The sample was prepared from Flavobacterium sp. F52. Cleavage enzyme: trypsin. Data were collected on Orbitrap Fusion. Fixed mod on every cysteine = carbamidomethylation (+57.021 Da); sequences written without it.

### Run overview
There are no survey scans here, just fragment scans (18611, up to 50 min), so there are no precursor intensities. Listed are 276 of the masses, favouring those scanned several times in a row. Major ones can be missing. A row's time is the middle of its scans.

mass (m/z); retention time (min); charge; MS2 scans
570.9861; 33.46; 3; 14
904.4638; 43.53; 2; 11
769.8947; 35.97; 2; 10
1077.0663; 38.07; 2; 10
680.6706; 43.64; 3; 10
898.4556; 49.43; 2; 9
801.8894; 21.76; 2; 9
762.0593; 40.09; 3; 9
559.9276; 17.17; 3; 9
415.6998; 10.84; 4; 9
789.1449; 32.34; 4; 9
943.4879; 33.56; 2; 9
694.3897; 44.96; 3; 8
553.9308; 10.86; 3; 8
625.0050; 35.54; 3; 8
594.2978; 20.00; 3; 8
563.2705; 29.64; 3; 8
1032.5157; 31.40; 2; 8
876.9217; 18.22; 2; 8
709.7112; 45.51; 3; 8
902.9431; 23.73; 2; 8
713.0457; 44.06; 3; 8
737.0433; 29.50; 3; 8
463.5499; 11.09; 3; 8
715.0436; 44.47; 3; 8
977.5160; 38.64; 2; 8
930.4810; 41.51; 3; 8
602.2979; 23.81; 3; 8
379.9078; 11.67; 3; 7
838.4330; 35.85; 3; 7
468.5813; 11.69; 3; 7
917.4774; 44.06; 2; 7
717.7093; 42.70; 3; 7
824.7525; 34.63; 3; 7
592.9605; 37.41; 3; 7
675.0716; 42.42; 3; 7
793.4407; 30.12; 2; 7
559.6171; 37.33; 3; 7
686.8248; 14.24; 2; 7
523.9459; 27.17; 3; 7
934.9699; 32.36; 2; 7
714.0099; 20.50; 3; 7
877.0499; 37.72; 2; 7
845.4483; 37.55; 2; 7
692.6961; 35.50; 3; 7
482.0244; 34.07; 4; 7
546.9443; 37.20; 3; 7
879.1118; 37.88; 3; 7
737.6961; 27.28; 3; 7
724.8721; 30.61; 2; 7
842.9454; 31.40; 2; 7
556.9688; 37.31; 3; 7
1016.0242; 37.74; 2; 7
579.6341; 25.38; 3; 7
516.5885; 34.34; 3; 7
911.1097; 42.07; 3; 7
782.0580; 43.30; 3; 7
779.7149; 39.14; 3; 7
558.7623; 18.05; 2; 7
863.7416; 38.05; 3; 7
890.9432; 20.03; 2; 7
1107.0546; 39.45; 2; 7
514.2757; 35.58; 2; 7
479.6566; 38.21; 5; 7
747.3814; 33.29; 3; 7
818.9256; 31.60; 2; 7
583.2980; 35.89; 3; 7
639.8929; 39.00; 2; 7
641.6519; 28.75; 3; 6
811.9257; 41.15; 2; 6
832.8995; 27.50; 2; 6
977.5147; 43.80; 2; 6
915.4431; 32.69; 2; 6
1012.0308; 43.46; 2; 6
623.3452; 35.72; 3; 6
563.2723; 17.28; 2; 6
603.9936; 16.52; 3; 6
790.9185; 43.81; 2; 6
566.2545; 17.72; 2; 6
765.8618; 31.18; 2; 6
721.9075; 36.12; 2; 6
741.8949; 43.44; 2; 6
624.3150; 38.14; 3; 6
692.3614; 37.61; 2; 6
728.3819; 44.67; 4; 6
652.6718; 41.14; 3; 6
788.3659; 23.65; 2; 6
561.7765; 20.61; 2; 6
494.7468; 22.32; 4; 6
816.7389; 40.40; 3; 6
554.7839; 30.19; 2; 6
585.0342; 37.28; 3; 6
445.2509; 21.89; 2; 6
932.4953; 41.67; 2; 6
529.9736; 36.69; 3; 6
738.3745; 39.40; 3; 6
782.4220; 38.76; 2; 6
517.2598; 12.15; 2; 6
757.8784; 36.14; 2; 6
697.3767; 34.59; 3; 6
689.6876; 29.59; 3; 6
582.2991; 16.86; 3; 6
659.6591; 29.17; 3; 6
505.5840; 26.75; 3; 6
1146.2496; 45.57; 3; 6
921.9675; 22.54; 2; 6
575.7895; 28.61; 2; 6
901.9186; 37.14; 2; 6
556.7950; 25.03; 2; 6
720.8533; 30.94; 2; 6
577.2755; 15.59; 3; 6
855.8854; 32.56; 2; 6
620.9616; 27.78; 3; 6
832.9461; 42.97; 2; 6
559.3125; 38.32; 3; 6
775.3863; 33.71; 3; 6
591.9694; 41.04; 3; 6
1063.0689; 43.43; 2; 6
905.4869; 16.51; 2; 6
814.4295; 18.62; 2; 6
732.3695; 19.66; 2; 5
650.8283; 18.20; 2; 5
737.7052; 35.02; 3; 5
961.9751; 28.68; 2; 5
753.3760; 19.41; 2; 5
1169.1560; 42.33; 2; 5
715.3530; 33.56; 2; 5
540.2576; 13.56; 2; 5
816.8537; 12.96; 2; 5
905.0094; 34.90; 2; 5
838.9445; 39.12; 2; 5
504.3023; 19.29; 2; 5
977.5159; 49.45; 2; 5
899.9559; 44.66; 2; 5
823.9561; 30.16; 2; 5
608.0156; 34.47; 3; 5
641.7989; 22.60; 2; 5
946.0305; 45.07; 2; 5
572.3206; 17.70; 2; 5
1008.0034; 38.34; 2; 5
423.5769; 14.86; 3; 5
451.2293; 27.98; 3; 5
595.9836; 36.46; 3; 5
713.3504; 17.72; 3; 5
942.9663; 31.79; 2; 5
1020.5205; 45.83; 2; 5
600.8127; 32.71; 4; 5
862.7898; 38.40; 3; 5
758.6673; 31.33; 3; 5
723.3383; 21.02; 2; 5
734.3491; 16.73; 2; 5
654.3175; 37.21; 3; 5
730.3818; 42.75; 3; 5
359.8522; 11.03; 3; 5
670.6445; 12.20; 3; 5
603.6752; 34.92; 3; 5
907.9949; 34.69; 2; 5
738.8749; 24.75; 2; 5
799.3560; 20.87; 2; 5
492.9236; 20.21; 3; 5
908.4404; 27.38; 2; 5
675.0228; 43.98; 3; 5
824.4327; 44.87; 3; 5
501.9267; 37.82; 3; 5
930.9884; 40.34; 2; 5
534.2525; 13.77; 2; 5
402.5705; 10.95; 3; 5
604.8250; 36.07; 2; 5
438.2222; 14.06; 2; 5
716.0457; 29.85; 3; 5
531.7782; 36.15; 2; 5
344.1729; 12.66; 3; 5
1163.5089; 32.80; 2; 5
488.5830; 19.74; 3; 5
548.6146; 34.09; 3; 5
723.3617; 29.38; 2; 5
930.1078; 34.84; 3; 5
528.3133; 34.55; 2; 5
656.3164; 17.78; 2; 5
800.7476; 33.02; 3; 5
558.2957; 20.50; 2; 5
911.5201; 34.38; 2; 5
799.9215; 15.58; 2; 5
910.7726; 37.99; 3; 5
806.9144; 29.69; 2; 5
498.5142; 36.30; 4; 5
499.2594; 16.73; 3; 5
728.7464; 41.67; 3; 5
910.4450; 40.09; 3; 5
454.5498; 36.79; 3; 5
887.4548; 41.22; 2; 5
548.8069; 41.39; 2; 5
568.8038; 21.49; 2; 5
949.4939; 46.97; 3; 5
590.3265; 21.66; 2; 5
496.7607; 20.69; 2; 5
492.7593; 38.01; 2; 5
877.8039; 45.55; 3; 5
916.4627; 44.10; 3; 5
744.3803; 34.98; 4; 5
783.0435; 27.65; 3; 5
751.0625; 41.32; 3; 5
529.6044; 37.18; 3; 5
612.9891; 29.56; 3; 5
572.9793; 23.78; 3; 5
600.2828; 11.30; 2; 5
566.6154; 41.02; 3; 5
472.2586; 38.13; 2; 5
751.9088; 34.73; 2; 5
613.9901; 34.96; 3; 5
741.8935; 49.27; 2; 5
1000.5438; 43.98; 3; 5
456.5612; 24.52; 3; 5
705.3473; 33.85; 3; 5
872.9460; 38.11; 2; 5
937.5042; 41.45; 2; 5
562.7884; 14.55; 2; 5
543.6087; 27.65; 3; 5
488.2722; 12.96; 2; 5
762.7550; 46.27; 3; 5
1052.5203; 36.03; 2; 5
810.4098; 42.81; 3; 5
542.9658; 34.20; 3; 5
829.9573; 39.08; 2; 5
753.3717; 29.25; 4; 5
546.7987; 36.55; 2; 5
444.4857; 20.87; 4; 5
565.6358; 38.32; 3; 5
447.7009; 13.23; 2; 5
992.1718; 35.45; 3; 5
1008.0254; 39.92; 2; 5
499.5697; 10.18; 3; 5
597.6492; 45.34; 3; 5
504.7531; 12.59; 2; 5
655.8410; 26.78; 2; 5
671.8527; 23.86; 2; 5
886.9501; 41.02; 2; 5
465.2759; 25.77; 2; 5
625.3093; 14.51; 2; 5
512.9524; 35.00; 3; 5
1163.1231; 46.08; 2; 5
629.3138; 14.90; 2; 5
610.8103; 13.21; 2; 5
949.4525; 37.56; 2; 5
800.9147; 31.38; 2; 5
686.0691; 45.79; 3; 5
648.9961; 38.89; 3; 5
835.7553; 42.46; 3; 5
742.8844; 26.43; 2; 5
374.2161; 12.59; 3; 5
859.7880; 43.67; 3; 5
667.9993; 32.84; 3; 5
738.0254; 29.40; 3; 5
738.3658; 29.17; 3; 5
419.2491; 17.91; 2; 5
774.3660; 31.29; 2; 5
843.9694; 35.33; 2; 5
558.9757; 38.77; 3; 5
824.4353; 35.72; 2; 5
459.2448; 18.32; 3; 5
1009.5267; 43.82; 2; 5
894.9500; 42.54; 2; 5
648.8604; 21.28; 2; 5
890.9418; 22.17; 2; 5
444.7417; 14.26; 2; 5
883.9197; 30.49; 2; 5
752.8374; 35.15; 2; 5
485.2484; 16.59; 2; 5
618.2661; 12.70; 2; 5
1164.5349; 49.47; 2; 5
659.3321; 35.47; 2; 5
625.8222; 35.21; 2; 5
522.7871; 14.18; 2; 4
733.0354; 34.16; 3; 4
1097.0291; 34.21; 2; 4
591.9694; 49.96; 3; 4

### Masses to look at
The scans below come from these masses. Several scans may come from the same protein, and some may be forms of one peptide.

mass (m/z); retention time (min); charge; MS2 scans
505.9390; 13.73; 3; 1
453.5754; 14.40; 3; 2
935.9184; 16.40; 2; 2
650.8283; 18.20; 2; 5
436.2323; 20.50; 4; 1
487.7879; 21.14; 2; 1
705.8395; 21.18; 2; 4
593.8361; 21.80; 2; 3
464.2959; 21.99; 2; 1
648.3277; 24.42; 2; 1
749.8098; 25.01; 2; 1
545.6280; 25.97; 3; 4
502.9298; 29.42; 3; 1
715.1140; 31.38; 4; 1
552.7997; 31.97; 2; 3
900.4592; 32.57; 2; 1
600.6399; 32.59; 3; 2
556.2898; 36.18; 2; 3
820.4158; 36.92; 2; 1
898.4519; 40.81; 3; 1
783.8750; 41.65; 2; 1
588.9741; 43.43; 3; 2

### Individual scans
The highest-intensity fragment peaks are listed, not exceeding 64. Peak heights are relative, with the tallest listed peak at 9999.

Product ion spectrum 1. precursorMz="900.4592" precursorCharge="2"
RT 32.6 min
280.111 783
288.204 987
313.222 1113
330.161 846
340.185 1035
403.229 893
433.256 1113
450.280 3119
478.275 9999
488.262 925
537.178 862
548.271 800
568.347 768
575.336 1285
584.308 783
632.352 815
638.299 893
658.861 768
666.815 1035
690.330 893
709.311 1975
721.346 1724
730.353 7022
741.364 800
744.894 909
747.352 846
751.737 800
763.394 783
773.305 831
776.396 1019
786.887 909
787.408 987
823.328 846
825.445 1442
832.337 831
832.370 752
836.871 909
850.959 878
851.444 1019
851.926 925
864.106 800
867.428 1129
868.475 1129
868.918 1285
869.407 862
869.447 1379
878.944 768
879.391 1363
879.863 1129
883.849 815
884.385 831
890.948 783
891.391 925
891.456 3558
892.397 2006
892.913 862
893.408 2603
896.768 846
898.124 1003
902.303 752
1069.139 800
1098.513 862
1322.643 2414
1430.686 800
Fragment ions: 403.23 y3, 867.43 y7, 1322.64 y12, 730.35 y13 2+, 786.89 y14 2+, 478.28 b5, 575.34 b6, 632.35 b7, 763.39 b8, 721.35 y13-H2O 2+, 450.28 a5, 891.46 p-H2O 2+
Assignment: VGAIHPGMVATEFSEVR 99%

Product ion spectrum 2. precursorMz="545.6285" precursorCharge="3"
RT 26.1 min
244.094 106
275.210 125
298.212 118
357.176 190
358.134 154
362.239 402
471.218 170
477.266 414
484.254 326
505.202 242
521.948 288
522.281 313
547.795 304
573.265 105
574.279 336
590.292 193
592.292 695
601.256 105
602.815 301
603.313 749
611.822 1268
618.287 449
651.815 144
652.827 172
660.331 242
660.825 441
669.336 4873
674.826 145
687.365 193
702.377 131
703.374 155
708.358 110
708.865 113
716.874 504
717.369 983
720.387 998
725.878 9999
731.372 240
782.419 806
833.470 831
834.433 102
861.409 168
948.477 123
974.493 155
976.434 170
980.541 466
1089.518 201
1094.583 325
Fragment ions: 275.21 y2, 362.24 y3, 477.27 y4, 592.29 y5, 720.39 y6, 833.47 y7, 980.54 y8, 1094.58 y9, 547.80 y9 2+, 611.82 y10 2+, 669.34 y11 2+, 725.88 y12 2+, 484.25 y12 3+, 782.42 y13 2+, 521.95 y13 3+, 298.21 b3, 574.28 y5-H2O, 702.38 y6-H2O, 602.82 y10-H2O 2+, 603.31 y10-NH3 2+, 660.33 y11-H2O 2+, 660.83 y11-NH3 2+, 716.87 y12-H2O 2+, 717.37 y12-NH3 2+, 244.09 internal-DQ, 357.18 internal-LDQ, 358.13 internal-DQN, 471.22 internal-LDQN, 505.20 internal-DQNF, 522.28 y13 3+ isotope
Assignment: ALLDQNFIKDDSKK 99%

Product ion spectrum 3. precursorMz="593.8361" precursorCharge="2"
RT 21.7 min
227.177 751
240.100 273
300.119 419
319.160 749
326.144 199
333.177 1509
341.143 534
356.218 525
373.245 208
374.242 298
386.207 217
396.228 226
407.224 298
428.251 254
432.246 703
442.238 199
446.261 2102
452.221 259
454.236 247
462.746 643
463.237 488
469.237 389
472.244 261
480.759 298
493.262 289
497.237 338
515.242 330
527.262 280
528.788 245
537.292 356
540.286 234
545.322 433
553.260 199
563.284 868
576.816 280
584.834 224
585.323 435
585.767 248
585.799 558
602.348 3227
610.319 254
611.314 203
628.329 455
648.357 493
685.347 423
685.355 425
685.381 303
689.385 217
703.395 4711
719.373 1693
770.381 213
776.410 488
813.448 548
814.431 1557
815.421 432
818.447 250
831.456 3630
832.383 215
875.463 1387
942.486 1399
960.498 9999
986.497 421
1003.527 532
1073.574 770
Fragment ions: 333.18 y3, 446.26 y4, 545.32 y5, 602.35 y6, 703.40 y7, 831.46 y8, 960.50 y9, 480.76 y9 2+, 1073.57 y10, 537.29 y10 2+, 227.18 b2, 356.22 b3, 585.32 b5, 428.25 y4-H2O, 685.38 y7-H2O, 813.45 y8-H2O, 814.43 y8-NH3, 407.22 y8-H2O 2+, 942.49 y9-H2O, 472.24 y9-NH3 2+, 528.79 y10-NH3 2+, 584.83 p-H2O 2+
Assignment: LIEQTGVIGEK 99%

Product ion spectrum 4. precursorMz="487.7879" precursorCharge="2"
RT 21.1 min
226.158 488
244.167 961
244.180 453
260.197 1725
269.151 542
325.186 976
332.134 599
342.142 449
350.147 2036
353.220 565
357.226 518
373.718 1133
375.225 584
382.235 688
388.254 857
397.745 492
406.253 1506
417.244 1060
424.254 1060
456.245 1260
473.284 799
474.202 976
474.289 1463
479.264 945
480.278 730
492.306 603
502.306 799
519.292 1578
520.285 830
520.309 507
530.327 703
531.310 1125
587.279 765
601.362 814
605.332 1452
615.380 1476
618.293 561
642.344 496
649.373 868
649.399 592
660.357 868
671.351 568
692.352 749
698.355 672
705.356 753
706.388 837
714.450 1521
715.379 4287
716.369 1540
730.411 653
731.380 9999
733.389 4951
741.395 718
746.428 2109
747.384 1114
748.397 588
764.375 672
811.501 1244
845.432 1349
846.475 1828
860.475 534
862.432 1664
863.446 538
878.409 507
Fragment ions: 260.20 y2, 375.23 y3, 474.29 y4, 605.33 y5, 733.39 y6, 846.48 y7, 715.38 b6, 716.37 y6-NH3, 353.22 b3-NH3, 698.36 b6-NH3, 474.20 internal-QMVD
Assignment: KIQMVDLK 99%

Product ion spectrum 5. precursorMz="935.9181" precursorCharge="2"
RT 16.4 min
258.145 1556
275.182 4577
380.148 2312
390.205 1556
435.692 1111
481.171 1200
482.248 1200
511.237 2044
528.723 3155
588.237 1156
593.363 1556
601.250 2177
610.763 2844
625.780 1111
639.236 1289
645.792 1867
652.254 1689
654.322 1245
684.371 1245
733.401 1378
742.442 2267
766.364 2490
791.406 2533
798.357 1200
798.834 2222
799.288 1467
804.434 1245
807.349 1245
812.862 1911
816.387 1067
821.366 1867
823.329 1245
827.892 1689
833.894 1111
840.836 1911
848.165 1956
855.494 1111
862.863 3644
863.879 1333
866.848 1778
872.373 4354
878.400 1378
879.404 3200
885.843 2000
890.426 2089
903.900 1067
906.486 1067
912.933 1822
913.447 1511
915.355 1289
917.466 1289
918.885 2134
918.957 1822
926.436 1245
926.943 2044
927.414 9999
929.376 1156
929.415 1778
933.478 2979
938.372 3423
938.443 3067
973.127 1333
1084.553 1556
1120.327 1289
Fragment ions: 878.40 y14 2+, 435.69 b7 2+, 528.72 b9 2+, 798.83 b13 2+, 862.86 b14 2+, 258.15 y2-NH3, 798.36 y6-NH3, 812.86 y13-NH3 2+, 601.25 b10-H2O 2+
Assignment: DNYRPSHADYVYDQK 90%

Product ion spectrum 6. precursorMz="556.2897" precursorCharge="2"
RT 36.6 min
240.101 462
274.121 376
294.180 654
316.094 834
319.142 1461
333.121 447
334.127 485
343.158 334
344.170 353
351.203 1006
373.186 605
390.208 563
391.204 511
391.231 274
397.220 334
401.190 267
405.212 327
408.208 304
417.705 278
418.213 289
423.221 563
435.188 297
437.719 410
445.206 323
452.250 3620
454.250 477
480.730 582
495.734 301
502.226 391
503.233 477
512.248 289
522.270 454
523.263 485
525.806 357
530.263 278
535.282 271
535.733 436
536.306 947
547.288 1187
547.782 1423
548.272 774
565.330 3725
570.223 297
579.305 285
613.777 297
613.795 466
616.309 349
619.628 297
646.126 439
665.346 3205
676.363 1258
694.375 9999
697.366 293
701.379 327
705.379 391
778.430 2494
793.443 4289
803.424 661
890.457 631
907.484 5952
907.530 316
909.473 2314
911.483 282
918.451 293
Fragment ions: 294.18 y2, 351.20 y3, 452.25 y4, 565.33 y5, 694.38 y6, 793.44 y7, 397.22 y7 2+, 907.48 y8, 454.25 y8 2+, 319.14 b3, 418.21 b4, 676.36 y6-H2O, 890.46 y8-NH3, 547.29 p-H2O 2+, 547.78 p-NH3 2+, 343.16 internal-NVE
Assignment: GFNVEITGFK 99%

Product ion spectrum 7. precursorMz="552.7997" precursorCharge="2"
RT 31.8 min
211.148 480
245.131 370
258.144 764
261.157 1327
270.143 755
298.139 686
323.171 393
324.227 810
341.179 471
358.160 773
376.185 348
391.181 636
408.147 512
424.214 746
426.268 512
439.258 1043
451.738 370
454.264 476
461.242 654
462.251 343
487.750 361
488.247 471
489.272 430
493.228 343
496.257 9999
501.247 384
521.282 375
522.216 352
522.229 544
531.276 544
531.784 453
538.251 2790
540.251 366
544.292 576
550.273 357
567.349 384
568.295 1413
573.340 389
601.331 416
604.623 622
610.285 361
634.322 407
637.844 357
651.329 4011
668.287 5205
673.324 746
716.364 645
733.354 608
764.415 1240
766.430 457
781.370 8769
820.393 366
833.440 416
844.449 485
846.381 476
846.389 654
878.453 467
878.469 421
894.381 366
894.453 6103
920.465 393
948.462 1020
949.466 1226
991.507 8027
Fragment ions: 261.16 y2, 424.21 y3, 668.29 y5, 781.37 y6, 894.45 y7, 991.51 y8, 496.26 y8 2+, 324.23 b3, 844.45 b7, 358.16 internal-LDE, 568.30 internal-PLLDE
Assignment: LPLLDEYNK 99%

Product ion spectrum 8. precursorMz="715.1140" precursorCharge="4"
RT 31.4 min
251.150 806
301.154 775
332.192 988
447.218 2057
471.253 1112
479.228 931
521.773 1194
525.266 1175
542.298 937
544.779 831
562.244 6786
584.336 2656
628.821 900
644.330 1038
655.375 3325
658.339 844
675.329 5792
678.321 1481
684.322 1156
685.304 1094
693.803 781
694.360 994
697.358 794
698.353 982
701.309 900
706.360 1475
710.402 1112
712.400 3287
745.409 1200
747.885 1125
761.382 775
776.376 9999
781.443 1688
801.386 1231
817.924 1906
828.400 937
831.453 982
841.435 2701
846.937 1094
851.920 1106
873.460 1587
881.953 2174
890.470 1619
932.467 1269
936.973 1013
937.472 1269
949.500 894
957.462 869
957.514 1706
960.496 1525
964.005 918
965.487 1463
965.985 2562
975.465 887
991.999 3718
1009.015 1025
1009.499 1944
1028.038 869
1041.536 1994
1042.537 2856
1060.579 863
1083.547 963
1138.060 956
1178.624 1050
Fragment ions: nothing assigned
Assignment: no reliable match

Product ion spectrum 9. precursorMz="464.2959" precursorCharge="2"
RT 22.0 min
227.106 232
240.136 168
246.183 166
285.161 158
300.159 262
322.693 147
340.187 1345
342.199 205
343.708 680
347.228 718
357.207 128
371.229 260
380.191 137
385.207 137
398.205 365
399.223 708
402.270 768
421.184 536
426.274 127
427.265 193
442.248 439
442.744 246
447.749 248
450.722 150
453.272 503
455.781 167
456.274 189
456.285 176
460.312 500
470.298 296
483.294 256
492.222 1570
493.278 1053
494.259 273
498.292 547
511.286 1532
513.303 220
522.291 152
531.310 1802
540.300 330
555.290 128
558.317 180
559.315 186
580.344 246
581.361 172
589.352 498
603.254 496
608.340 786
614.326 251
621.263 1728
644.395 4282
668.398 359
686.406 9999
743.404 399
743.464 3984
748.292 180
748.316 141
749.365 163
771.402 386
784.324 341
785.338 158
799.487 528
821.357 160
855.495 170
Fragment ions: 347.23 y3, 460.31 y4, 589.35 y5, 686.41 y6, 343.71 y6 2+, 799.49 y7, 581.36 b5, 668.40 y6-H2O, 455.78 p-NH3 2+, 340.19 internal-IPE, 453.27 internal-IPEI, 540.30 internal-PEILS, 456.29 p-NH3 2+ isotope
Assignment: KIPEILSK 99%

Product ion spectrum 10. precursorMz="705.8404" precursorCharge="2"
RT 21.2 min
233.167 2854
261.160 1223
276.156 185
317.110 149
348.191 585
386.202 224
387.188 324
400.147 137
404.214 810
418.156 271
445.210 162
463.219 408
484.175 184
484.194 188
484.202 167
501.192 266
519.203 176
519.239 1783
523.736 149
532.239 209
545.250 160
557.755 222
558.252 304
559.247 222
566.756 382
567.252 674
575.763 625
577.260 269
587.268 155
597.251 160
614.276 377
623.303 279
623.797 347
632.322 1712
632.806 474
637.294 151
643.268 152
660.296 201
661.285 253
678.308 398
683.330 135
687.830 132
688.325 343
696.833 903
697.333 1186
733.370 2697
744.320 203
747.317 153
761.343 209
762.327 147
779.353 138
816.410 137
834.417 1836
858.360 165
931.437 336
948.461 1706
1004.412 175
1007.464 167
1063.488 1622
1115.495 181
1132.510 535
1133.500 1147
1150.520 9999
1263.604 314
Fragment ions: 276.16 y2, 404.21 y3, 519.24 y4, 632.32 y5, 733.37 y6, 834.42 y7, 948.46 y8, 1063.49 y9, 1150.52 y10, 575.76 y10 2+, 1263.60 y11, 261.16 b2, 348.19 b3, 463.22 b4, 577.26 b5, 678.31 b6, 779.35 b7, 1007.46 b9, 386.20 y3-H2O, 387.19 y3-NH3, 816.41 y7-H2O, 931.44 y8-NH3, 523.74 y9-NH3 2+, 1132.51 y10-H2O, 1133.50 y10-NH3, 566.76 y10-H2O 2+, 567.25 y10-NH3 2+, 623.30 y11-H2O 2+, 623.80 y11-NH3 2+, 445.21 b4-H2O, 559.25 b5-H2O, 660.30 b6-H2O, 661.29 b6-NH3, 761.34 b7-H2O, 762.33 b7-NH3, 233.17 a2, 696.83 p-H2O 2+, 697.33 p-NH3 2+, 317.11 internal-SDN, 418.16 internal-SDNT
Assignment: FISDNTTLDQEK 99%

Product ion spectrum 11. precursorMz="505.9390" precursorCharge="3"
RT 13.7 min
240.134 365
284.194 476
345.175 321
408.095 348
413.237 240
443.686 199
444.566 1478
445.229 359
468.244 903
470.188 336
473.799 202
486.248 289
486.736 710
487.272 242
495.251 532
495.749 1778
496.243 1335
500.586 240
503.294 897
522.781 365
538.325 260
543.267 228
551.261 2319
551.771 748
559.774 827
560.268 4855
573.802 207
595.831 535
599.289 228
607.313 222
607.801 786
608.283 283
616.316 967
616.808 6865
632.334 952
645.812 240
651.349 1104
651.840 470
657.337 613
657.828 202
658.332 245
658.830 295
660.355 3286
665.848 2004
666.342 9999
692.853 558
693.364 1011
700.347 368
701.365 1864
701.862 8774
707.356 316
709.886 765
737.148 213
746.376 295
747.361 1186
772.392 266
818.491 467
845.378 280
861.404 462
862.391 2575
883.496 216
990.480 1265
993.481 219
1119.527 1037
Fragment ions: 503.29 y4, 632.33 y5, 747.36 y6, 862.39 y7, 990.48 y8, 495.75 y8 2+, 1119.53 y9, 560.27 y9 2+, 616.81 y10 2+, 666.34 y11 2+, 444.57 y11 3+, 701.86 y12 2+, 468.24 y12 3+, 284.19 b3, 486.74 y8-H2O 2+, 551.26 y9-H2O 2+, 607.80 y10-H2O 2+, 657.34 y11-H2O 2+, 657.83 y11-NH3 2+, 692.85 y12-H2O 2+, 413.24 internal-AVIE, 658.33 y11-NH3 2+ isotope, 658.83 y11-NH3 2+ 2nd isotope
Assignment: IAVIEKDN[Deamidated]EEAKR 98%

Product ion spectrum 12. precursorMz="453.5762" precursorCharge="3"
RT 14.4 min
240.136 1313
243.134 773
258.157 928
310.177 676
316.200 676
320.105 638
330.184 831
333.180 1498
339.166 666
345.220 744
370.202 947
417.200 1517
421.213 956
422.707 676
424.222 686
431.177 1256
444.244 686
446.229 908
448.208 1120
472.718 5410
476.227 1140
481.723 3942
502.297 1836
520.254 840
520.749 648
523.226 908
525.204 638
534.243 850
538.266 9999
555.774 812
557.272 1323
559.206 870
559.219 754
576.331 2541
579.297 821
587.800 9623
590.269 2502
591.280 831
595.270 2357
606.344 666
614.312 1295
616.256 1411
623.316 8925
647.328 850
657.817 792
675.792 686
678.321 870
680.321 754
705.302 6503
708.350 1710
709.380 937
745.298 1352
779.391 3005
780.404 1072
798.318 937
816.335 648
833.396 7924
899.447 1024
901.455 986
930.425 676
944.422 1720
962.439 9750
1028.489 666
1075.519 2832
Against scan 11, this peptide measures about 157.09 Da lighter. Moved by the same mass, divided by the ion's charge: that scan's y6 to 590.27 (y5 here), y7 to 705.30 (y6 here), y8 to 833.40 (y7 here), y8 2+ to 417.20 (y7 2+ here), y9 to 962.44 (y8 here).
Fragment ions: 476.23 y4, 590.27 y5, 705.30 y6, 833.40 y7, 417.20 y7 2+, 962.44 y8, 481.72 y8 2+, 1075.52 y9, 538.27 y9 2+, 587.80 y10 2+, 623.32 y11 2+, 944.42 y8-H2O, 472.72 y8-H2O 2+, 614.31 y11-H2O 2+, 243.13 internal-IE
Assignment: IAVIEKDNEEAK 99%

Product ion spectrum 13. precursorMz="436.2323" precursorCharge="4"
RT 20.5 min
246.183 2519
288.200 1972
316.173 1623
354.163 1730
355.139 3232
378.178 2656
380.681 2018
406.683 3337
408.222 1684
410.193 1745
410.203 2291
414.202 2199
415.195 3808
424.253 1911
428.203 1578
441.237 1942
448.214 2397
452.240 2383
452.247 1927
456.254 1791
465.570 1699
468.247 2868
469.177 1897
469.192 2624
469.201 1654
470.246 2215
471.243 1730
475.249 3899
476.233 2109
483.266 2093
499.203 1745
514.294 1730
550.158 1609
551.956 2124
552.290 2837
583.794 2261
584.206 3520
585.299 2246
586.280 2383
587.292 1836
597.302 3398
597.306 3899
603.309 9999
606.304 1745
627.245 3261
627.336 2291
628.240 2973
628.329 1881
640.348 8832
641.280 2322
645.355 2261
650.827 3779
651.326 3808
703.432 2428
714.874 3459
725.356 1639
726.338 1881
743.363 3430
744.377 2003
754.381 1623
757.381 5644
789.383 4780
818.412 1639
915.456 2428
Fragment ions: 448.21 y3, 818.41 y6, 915.46 y7, 650.83 y11 2+, 714.87 y12 2+, 606.30 y10-H2O 2+, 424.25 b4-H2O, 651.33 y11 2+ isotope
Assignment: AELKAEGKPEQIWDK 90%

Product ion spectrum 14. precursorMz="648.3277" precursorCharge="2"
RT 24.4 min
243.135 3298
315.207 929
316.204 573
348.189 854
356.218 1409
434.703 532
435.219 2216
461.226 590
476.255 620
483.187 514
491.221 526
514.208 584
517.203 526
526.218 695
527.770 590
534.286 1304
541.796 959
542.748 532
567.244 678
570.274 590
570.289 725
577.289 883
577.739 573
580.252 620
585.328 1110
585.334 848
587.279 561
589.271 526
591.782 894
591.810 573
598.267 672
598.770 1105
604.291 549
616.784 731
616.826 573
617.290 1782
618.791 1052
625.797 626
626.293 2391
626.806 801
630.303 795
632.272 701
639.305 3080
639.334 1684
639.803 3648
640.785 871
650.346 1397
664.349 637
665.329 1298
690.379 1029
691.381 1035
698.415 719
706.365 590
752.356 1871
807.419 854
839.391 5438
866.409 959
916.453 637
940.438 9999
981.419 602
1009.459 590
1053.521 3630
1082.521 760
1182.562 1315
Fragment ions: 348.19 y3, 435.22 y4, 534.29 y5, 665.33 y6, 752.36 y7, 839.39 y8, 940.44 y9, 1053.52 y10, 1182.56 y11, 591.78 y11 2+, 243.14 b2, 356.22 b3
Assignment: IEITSSMVSSNK 99%

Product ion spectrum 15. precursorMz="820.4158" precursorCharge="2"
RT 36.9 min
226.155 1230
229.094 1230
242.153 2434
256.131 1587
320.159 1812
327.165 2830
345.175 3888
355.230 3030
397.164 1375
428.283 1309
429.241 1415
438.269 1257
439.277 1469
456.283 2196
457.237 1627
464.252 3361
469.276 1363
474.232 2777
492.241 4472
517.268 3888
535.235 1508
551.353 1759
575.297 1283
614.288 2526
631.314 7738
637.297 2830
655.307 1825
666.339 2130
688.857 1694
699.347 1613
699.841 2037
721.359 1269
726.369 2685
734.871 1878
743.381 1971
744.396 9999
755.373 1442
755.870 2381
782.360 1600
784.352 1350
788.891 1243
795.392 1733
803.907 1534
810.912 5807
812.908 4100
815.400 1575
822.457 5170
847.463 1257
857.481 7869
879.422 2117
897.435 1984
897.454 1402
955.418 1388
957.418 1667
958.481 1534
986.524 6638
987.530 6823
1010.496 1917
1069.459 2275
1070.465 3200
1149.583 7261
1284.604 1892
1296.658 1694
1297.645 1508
Fragment ions: 666.34 y6, 795.39 y7, 955.42 y8, 1069.46 y9, 535.24 y9 2+, 755.37 y13 2+, 242.15 b3, 355.23 b4, 456.28 b5, 438.27 b5-H2O, 551.35 b6-H2O, 428.28 a5, 810.91 p-NH3 2+, 755.87 y13 2+ isotope, 1070.47 y9 isotope
Assignment: GAIITLNCETDFVGK with an M+2 precursor 70% / GAILTLNCETDFVGK with an M+2 precursor 25%

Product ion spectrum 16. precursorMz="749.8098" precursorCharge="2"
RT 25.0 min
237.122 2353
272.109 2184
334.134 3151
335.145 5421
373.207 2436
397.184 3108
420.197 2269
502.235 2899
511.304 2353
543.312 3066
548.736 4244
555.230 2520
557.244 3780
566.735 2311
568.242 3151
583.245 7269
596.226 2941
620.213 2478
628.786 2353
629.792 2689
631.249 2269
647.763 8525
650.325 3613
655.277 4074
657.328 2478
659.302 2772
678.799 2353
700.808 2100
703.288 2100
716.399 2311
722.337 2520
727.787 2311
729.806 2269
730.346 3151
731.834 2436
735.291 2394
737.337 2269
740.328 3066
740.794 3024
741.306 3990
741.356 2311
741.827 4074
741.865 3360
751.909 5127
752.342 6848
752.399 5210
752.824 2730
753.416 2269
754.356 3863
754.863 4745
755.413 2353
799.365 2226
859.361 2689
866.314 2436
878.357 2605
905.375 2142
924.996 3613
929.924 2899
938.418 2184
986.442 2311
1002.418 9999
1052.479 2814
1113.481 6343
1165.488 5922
Fragment ions: 1002.42 y10, 1165.49 y11, 583.25 y11 2+, 647.76 y12 2+, 334.13 b3, 938.42 y10-CH4SO, 740.79 p-H2O 2+, 741.31 p-NH3 2+
Assignment: GFEYGSGFSGSEM[Oxidation]K 60%

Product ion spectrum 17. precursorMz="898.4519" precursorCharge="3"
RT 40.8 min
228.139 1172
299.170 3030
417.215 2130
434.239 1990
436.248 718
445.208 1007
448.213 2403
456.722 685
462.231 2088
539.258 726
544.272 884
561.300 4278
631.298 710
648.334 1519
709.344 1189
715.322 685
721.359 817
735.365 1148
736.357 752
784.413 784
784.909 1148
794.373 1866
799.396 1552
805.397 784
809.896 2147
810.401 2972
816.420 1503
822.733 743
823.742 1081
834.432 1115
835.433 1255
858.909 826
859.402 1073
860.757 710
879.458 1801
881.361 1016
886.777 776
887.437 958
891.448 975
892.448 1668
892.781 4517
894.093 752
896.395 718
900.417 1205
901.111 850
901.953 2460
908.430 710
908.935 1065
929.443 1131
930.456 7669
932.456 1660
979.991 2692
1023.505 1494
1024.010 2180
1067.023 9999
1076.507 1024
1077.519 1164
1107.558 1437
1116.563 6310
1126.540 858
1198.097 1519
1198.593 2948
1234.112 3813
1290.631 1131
Fragment ions: 1126.54 y9, 901.95 y15 2+, 930.46 y16 2+, 979.99 y17 2+, 1023.51 y18 2+, 1067.02 y19 2+, 1116.56 y20 2+, 1198.10 y21 2+, 1290.63 y23 2+, 860.76 y23 3+, 228.14 b2, 299.17 b3, 462.23 b4, 561.30 b5, 648.33 b6, 735.37 b7, 834.43 b8, 891.45 b9, 784.41 b15 2+, 1107.56 y20-H2O 2+, 445.21 b4-NH3, 544.27 b5-NH3, 631.30 b6-NH3, 816.42 b8-H2O, 434.24 a4, 892.45 p-H2O 3+, 892.78 p-NH3 3+, 784.91 b15 2+ isotope, 1024.01 y18 2+ isotope, 1198.59 y21 2+ isotope
Assignment: INAYVSSVGPIHLDTPYQELDFSK 90%

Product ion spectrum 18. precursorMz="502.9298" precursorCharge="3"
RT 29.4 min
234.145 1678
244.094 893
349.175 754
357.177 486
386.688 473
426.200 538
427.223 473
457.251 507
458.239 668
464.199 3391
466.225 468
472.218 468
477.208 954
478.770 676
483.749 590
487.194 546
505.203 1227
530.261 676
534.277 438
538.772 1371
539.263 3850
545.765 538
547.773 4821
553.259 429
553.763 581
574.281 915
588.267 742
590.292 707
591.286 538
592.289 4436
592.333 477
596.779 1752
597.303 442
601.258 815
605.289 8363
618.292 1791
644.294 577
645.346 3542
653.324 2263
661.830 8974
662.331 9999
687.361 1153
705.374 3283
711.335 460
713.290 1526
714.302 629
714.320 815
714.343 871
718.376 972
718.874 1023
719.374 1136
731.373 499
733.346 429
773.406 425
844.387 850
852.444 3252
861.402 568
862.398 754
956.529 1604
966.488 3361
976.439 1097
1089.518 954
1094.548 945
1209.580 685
Compared with scan 2, this peptide measures about 128.10 Da lighter. Moved by the same mass: that scan's y3 to 234.15 (y2 here), y4 to 349.18 (y3 here), y5 to 464.20 (y4 here), y6 to 592.29 (y5 here), y7 to 705.37 (y6 here).
Fragment ions: 234.15 y2, 349.18 y3, 464.20 y4, 592.29 y5, 705.37 y6, 852.44 y7, 966.49 y8, 483.75 y8 2+, 1094.55 y9, 547.77 y9 2+, 1209.58 y10, 605.29 y10 2+, 661.83 y11 2+, 718.38 y12 2+, 574.28 y5-H2O, 687.36 y6-H2O, 538.77 y9-H2O 2+, 539.26 y9-NH3 2+, 596.78 y10-NH3 2+, 653.32 y11-NH3 2+, 244.09 internal-DQ, 357.18 internal-LDQ, 505.20 internal-DQNF, 662.33 y11 2+ isotope, 718.87 y12 2+ isotope, 719.37 y12 2+ 2nd isotope
Assignment: ALLDQNFIKDDSK 99%

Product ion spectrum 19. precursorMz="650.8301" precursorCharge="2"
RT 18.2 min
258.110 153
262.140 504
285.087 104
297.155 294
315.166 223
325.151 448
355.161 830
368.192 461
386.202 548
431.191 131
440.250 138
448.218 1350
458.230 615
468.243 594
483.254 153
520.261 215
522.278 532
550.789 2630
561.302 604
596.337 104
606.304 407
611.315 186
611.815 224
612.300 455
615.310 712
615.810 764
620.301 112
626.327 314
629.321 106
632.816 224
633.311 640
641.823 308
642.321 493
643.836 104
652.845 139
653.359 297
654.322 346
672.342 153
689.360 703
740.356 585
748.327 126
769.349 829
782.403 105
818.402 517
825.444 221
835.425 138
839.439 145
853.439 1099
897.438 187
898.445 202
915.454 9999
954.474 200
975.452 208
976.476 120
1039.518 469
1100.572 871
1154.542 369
Compared with scan 13, the neutral mass is about 441.25 Da lighter. Recurring here: that scan's y3, y6 and y7.
Fragment ions: 262.14 y2, 448.22 y3, 561.30 y4, 689.36 y5, 818.40 y6, 915.45 y7, 458.23 y7 2+, 522.28 y8 2+, 1100.57 y9, 550.79 y9 2+, 615.31 y10 2+, 258.11 b3, 386.20 b4, 483.25 b5, 612.30 b6, 740.36 b7, 853.44 b8, 1039.52 b9, 520.26 b9 2+, 1154.54 b10, 431.19 y3-NH3, 897.44 y7-H2O, 606.30 y10-H2O 2+, 368.19 b4-H2O, 835.43 b8-H2O, 825.44 a8, 641.82 p-H2O 2+, 642.32 p-NH3 2+, 297.16 internal-EGK-H2O, 315.17 internal-EGK, 355.16 internal-PEQ, 468.24 internal-PEQI, 654.32 internal-PEQIW, 769.35 internal-PEQIWD, 615.81 y10 2+ isotope, 898.45 y7-H2O isotope
Assignment: AEGKPEQIWDK 99%

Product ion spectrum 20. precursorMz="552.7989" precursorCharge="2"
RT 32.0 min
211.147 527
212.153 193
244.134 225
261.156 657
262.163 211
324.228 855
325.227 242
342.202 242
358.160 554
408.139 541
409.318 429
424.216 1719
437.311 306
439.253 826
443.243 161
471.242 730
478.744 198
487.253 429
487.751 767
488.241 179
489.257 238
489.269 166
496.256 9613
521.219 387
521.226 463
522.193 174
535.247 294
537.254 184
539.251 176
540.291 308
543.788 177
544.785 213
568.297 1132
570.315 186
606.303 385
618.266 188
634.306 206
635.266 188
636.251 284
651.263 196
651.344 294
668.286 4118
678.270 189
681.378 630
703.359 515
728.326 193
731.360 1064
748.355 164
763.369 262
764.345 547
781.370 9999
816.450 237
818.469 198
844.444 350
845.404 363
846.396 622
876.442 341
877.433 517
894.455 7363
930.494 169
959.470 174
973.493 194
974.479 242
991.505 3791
The same precursor as scan 7 and at about the same time. The peaks in common include scan 7's b7, y2, y3, y5, y6, y7, y8 and y8 2+.
Fragment ions: 261.16 y2, 424.22 y3, 668.29 y5, 781.37 y6, 894.46 y7, 991.51 y8, 496.26 y8 2+, 211.15 b2, 324.23 b3, 437.31 b4, 681.38 b6, 844.44 b7, 535.25 y4-H2O, 651.26 y5-NH3, 764.35 y6-NH3, 876.44 y7-H2O, 877.43 y7-NH3, 973.49 y8-H2O, 974.48 y8-NH3, 487.25 y8-H2O 2+, 409.32 a4, 816.45 a7, 543.79 p-H2O 2+, 342.20 internal-LLD, 358.16 internal-LDE, 408.14 internal-DEY, 439.25 internal-PLLD, 471.24 internal-LLDE, 521.23 internal-LDEY, 568.30 internal-PLLDE, 731.36 internal-PLLDEY
Assignment: LPLLDEYNK 99%

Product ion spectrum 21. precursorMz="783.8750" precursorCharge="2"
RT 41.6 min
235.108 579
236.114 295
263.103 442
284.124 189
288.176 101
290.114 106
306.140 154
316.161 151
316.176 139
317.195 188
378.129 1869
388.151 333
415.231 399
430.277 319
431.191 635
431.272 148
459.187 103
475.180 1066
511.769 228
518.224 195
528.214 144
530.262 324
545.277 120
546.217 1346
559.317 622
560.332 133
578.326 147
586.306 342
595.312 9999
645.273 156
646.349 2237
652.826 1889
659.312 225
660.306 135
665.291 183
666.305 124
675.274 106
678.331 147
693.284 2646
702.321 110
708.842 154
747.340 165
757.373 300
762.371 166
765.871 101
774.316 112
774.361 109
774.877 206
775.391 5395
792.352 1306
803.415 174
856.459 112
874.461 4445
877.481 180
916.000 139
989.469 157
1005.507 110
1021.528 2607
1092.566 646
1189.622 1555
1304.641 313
Fragment ions: 317.20 y3, 430.28 y4, 559.32 y5, 646.35 y6, 775.39 y7, 874.46 y8, 1021.53 y9, 1092.57 y10, 1189.62 y11, 595.31 y11 2+, 1304.64 y12, 652.83 y12 2+, 263.10 b2, 378.13 b3, 475.18 b4, 546.22 b5, 693.28 b6, 792.35 b7, 757.37 y7-H2O, 856.46 y8-H2O, 586.31 y11-H2O 2+, 528.21 b5-H2O, 675.27 b6-H2O, 235.11 a2, 518.22 a5, 665.29 a6, 774.88 p-H2O 2+, 284.12 internal-DPA, 415.23 internal-PAFV, 431.19 internal-FDPA
Assignment: DFDPAFVESELAAR 99%

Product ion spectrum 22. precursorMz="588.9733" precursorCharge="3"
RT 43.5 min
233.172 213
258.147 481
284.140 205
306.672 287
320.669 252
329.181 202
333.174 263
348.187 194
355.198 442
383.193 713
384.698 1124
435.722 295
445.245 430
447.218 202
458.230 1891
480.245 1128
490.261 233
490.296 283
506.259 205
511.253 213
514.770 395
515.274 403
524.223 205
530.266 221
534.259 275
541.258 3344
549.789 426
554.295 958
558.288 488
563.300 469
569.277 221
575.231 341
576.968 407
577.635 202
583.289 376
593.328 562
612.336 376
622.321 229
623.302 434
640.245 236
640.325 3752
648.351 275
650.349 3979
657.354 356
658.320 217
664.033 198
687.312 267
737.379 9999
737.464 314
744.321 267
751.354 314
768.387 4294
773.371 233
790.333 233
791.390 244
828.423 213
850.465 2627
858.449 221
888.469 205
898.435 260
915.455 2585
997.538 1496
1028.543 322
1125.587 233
Fragment ions: 333.17 y3, 480.25 y4, 593.33 y5, 650.35 y6, 737.38 y7, 850.47 y8, 997.54 y9, 1125.59 y10, 563.30 y10 2+, 648.35 y12 2+, 258.15 b2, 355.20 b3, 541.26 b5, 640.33 b6, 320.67 b6 2+, 768.39 b7, 384.70 b7 2+, 915.46 b8, 458.23 b8 2+, 1028.54 b9, 514.77 b9 2+, 558.29 b10 2+, 490.26 y9-H2O 2+, 554.30 y10-H2O 2+, 622.32 b6-H2O, 623.30 b6-NH3, 751.35 b7-NH3, 898.44 b8-NH3, 506.26 b9-NH3 2+, 612.34 a6, 383.19 internal-PDAV, 511.25 internal-PDAVQ, 658.32 internal-PDAVQF, 515.27 b9 2+ isotope
Assignment: KEPDAVQFLSGIFEGK 99%

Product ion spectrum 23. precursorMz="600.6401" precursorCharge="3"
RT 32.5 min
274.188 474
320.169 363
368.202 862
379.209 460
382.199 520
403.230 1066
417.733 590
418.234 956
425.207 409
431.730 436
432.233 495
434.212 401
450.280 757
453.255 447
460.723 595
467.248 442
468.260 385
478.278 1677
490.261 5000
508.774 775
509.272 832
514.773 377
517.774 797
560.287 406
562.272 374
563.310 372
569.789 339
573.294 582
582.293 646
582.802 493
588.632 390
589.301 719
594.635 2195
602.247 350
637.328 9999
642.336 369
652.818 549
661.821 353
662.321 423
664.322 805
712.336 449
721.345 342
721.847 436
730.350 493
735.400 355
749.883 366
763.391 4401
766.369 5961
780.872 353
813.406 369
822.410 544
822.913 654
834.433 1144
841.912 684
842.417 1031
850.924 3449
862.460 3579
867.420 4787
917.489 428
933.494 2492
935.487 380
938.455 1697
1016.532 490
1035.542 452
Same neutral mass as scan 1, at another charge and at about the same time. Recurring here: that scan's b5, b8, y3, y7 and y13 2+.
Fragment ions: 274.19 y2, 403.23 y3, 490.26 y4, 637.33 y5, 766.37 y6, 867.42 y7, 434.21 y7 2+, 938.46 y8, 661.82 y12 2+, 730.35 y13 2+, 822.41 y15 2+, 850.92 y16 2+, 478.28 b5, 763.39 b8, 382.20 b8 2+, 862.46 b9, 431.73 b9 2+, 933.49 b10, 467.25 b10 2+, 517.77 b11 2+, 582.29 b12 2+, 813.41 b16 2+, 425.21 y7-H2O 2+, 460.72 y8-H2O 2+, 652.82 y12-H2O 2+, 721.35 y13-H2O 2+, 721.85 y13-NH3 2+, 841.91 y16-H2O 2+, 842.42 y16-NH3 2+, 1016.53 b11-H2O, 508.77 b11-H2O 2+, 573.29 b12-H2O 2+, 450.28 a5, 594.64 p-H2O 3+, 379.21 internal-GAIH, 509.27 b11-H2O 2+ isotope, 662.32 y12 2+ isotope, 822.91 y15 2+ isotope
Assignment: VGAIHPGMVATEFSEVR 99%

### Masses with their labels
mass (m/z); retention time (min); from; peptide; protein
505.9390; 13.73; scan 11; IAVIEKDN[Deamidated]EEAKR; tsf
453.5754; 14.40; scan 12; IAVIEKDNEEAK; tsf
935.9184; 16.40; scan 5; DNYRPSHADYVYDQK; aroC
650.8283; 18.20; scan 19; AEGKPEQIWDK; tsf
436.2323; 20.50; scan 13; AELKAEGKPEQIWDK; tsf
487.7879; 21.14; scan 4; KIQMVDLK; DegT/DnrJ/EryC1/StrS aminotransferase (A0A444W1N8)
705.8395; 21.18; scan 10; FISDNTTLDQEK; tsf
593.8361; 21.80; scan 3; LIEQTGVIGEK; tsf
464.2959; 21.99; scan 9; KIPEILSK; UDP-3-O-[3-hydroxymyristoyl] glucosamine N-acyltransferase (A0ABY0LNJ7)
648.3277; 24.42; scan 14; IEITSSMVSSNK; -
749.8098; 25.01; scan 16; GFEYGSGFSGSEM[Oxidation]K (uncertain); aroC, if the peptide is right
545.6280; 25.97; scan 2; ALLDQNFIKDDSKK; tsf
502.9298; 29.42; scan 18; ALLDQNFIKDDSK; tsf
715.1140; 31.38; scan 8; unassigned; -
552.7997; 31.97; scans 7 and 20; LPLLDEYNK; DegT/DnrJ/EryC1/StrS aminotransferase (A0A444W1N8)
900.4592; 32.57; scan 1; VGAIHPGMVATEFSEVR; -
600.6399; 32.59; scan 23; VGAIHPGMVATEFSEVR; -
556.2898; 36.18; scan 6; GFNVEITGFK; tsf
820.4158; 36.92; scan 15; GAIITLNCETDFVGK with an M+2 precursor (I or L uncertain); tsf
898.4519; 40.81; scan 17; INAYVSSVGPIHLDTPYQELDFSK; aroC
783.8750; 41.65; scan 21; DFDPAFVESELAAR; tsf
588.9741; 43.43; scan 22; KEPDAVQFLSGIFEGK; a variant or close relative of aroC

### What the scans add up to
- Scans 2, 3, 6, 10, 11, 12, 13, 15, 18, 19 and 21: 11 peptides of Elongation factor Ts (tsf, A0A444VU99, Flavobacterium anhuiense). These scans cover residues 91-105, 143-153, 212-238, 269-283, 292-317 and 324-333 of its 338 residues.
- Scans 4, 7 and 20: 2 peptides of DegT/DnrJ/EryC1/StrS aminotransferase (NU08_1484, A0A444W1N8, Flavobacterium anhuiense). These scans cover residues 3-10 and 249-257 of its 377 residues.
- Scans 5, 17 and 22: 3 peptides of Chorismate synthase (aroC, A0AAC9D1L3, Flavobacterium anhuiense) or of its close relatives. Scan 16 may belong here too.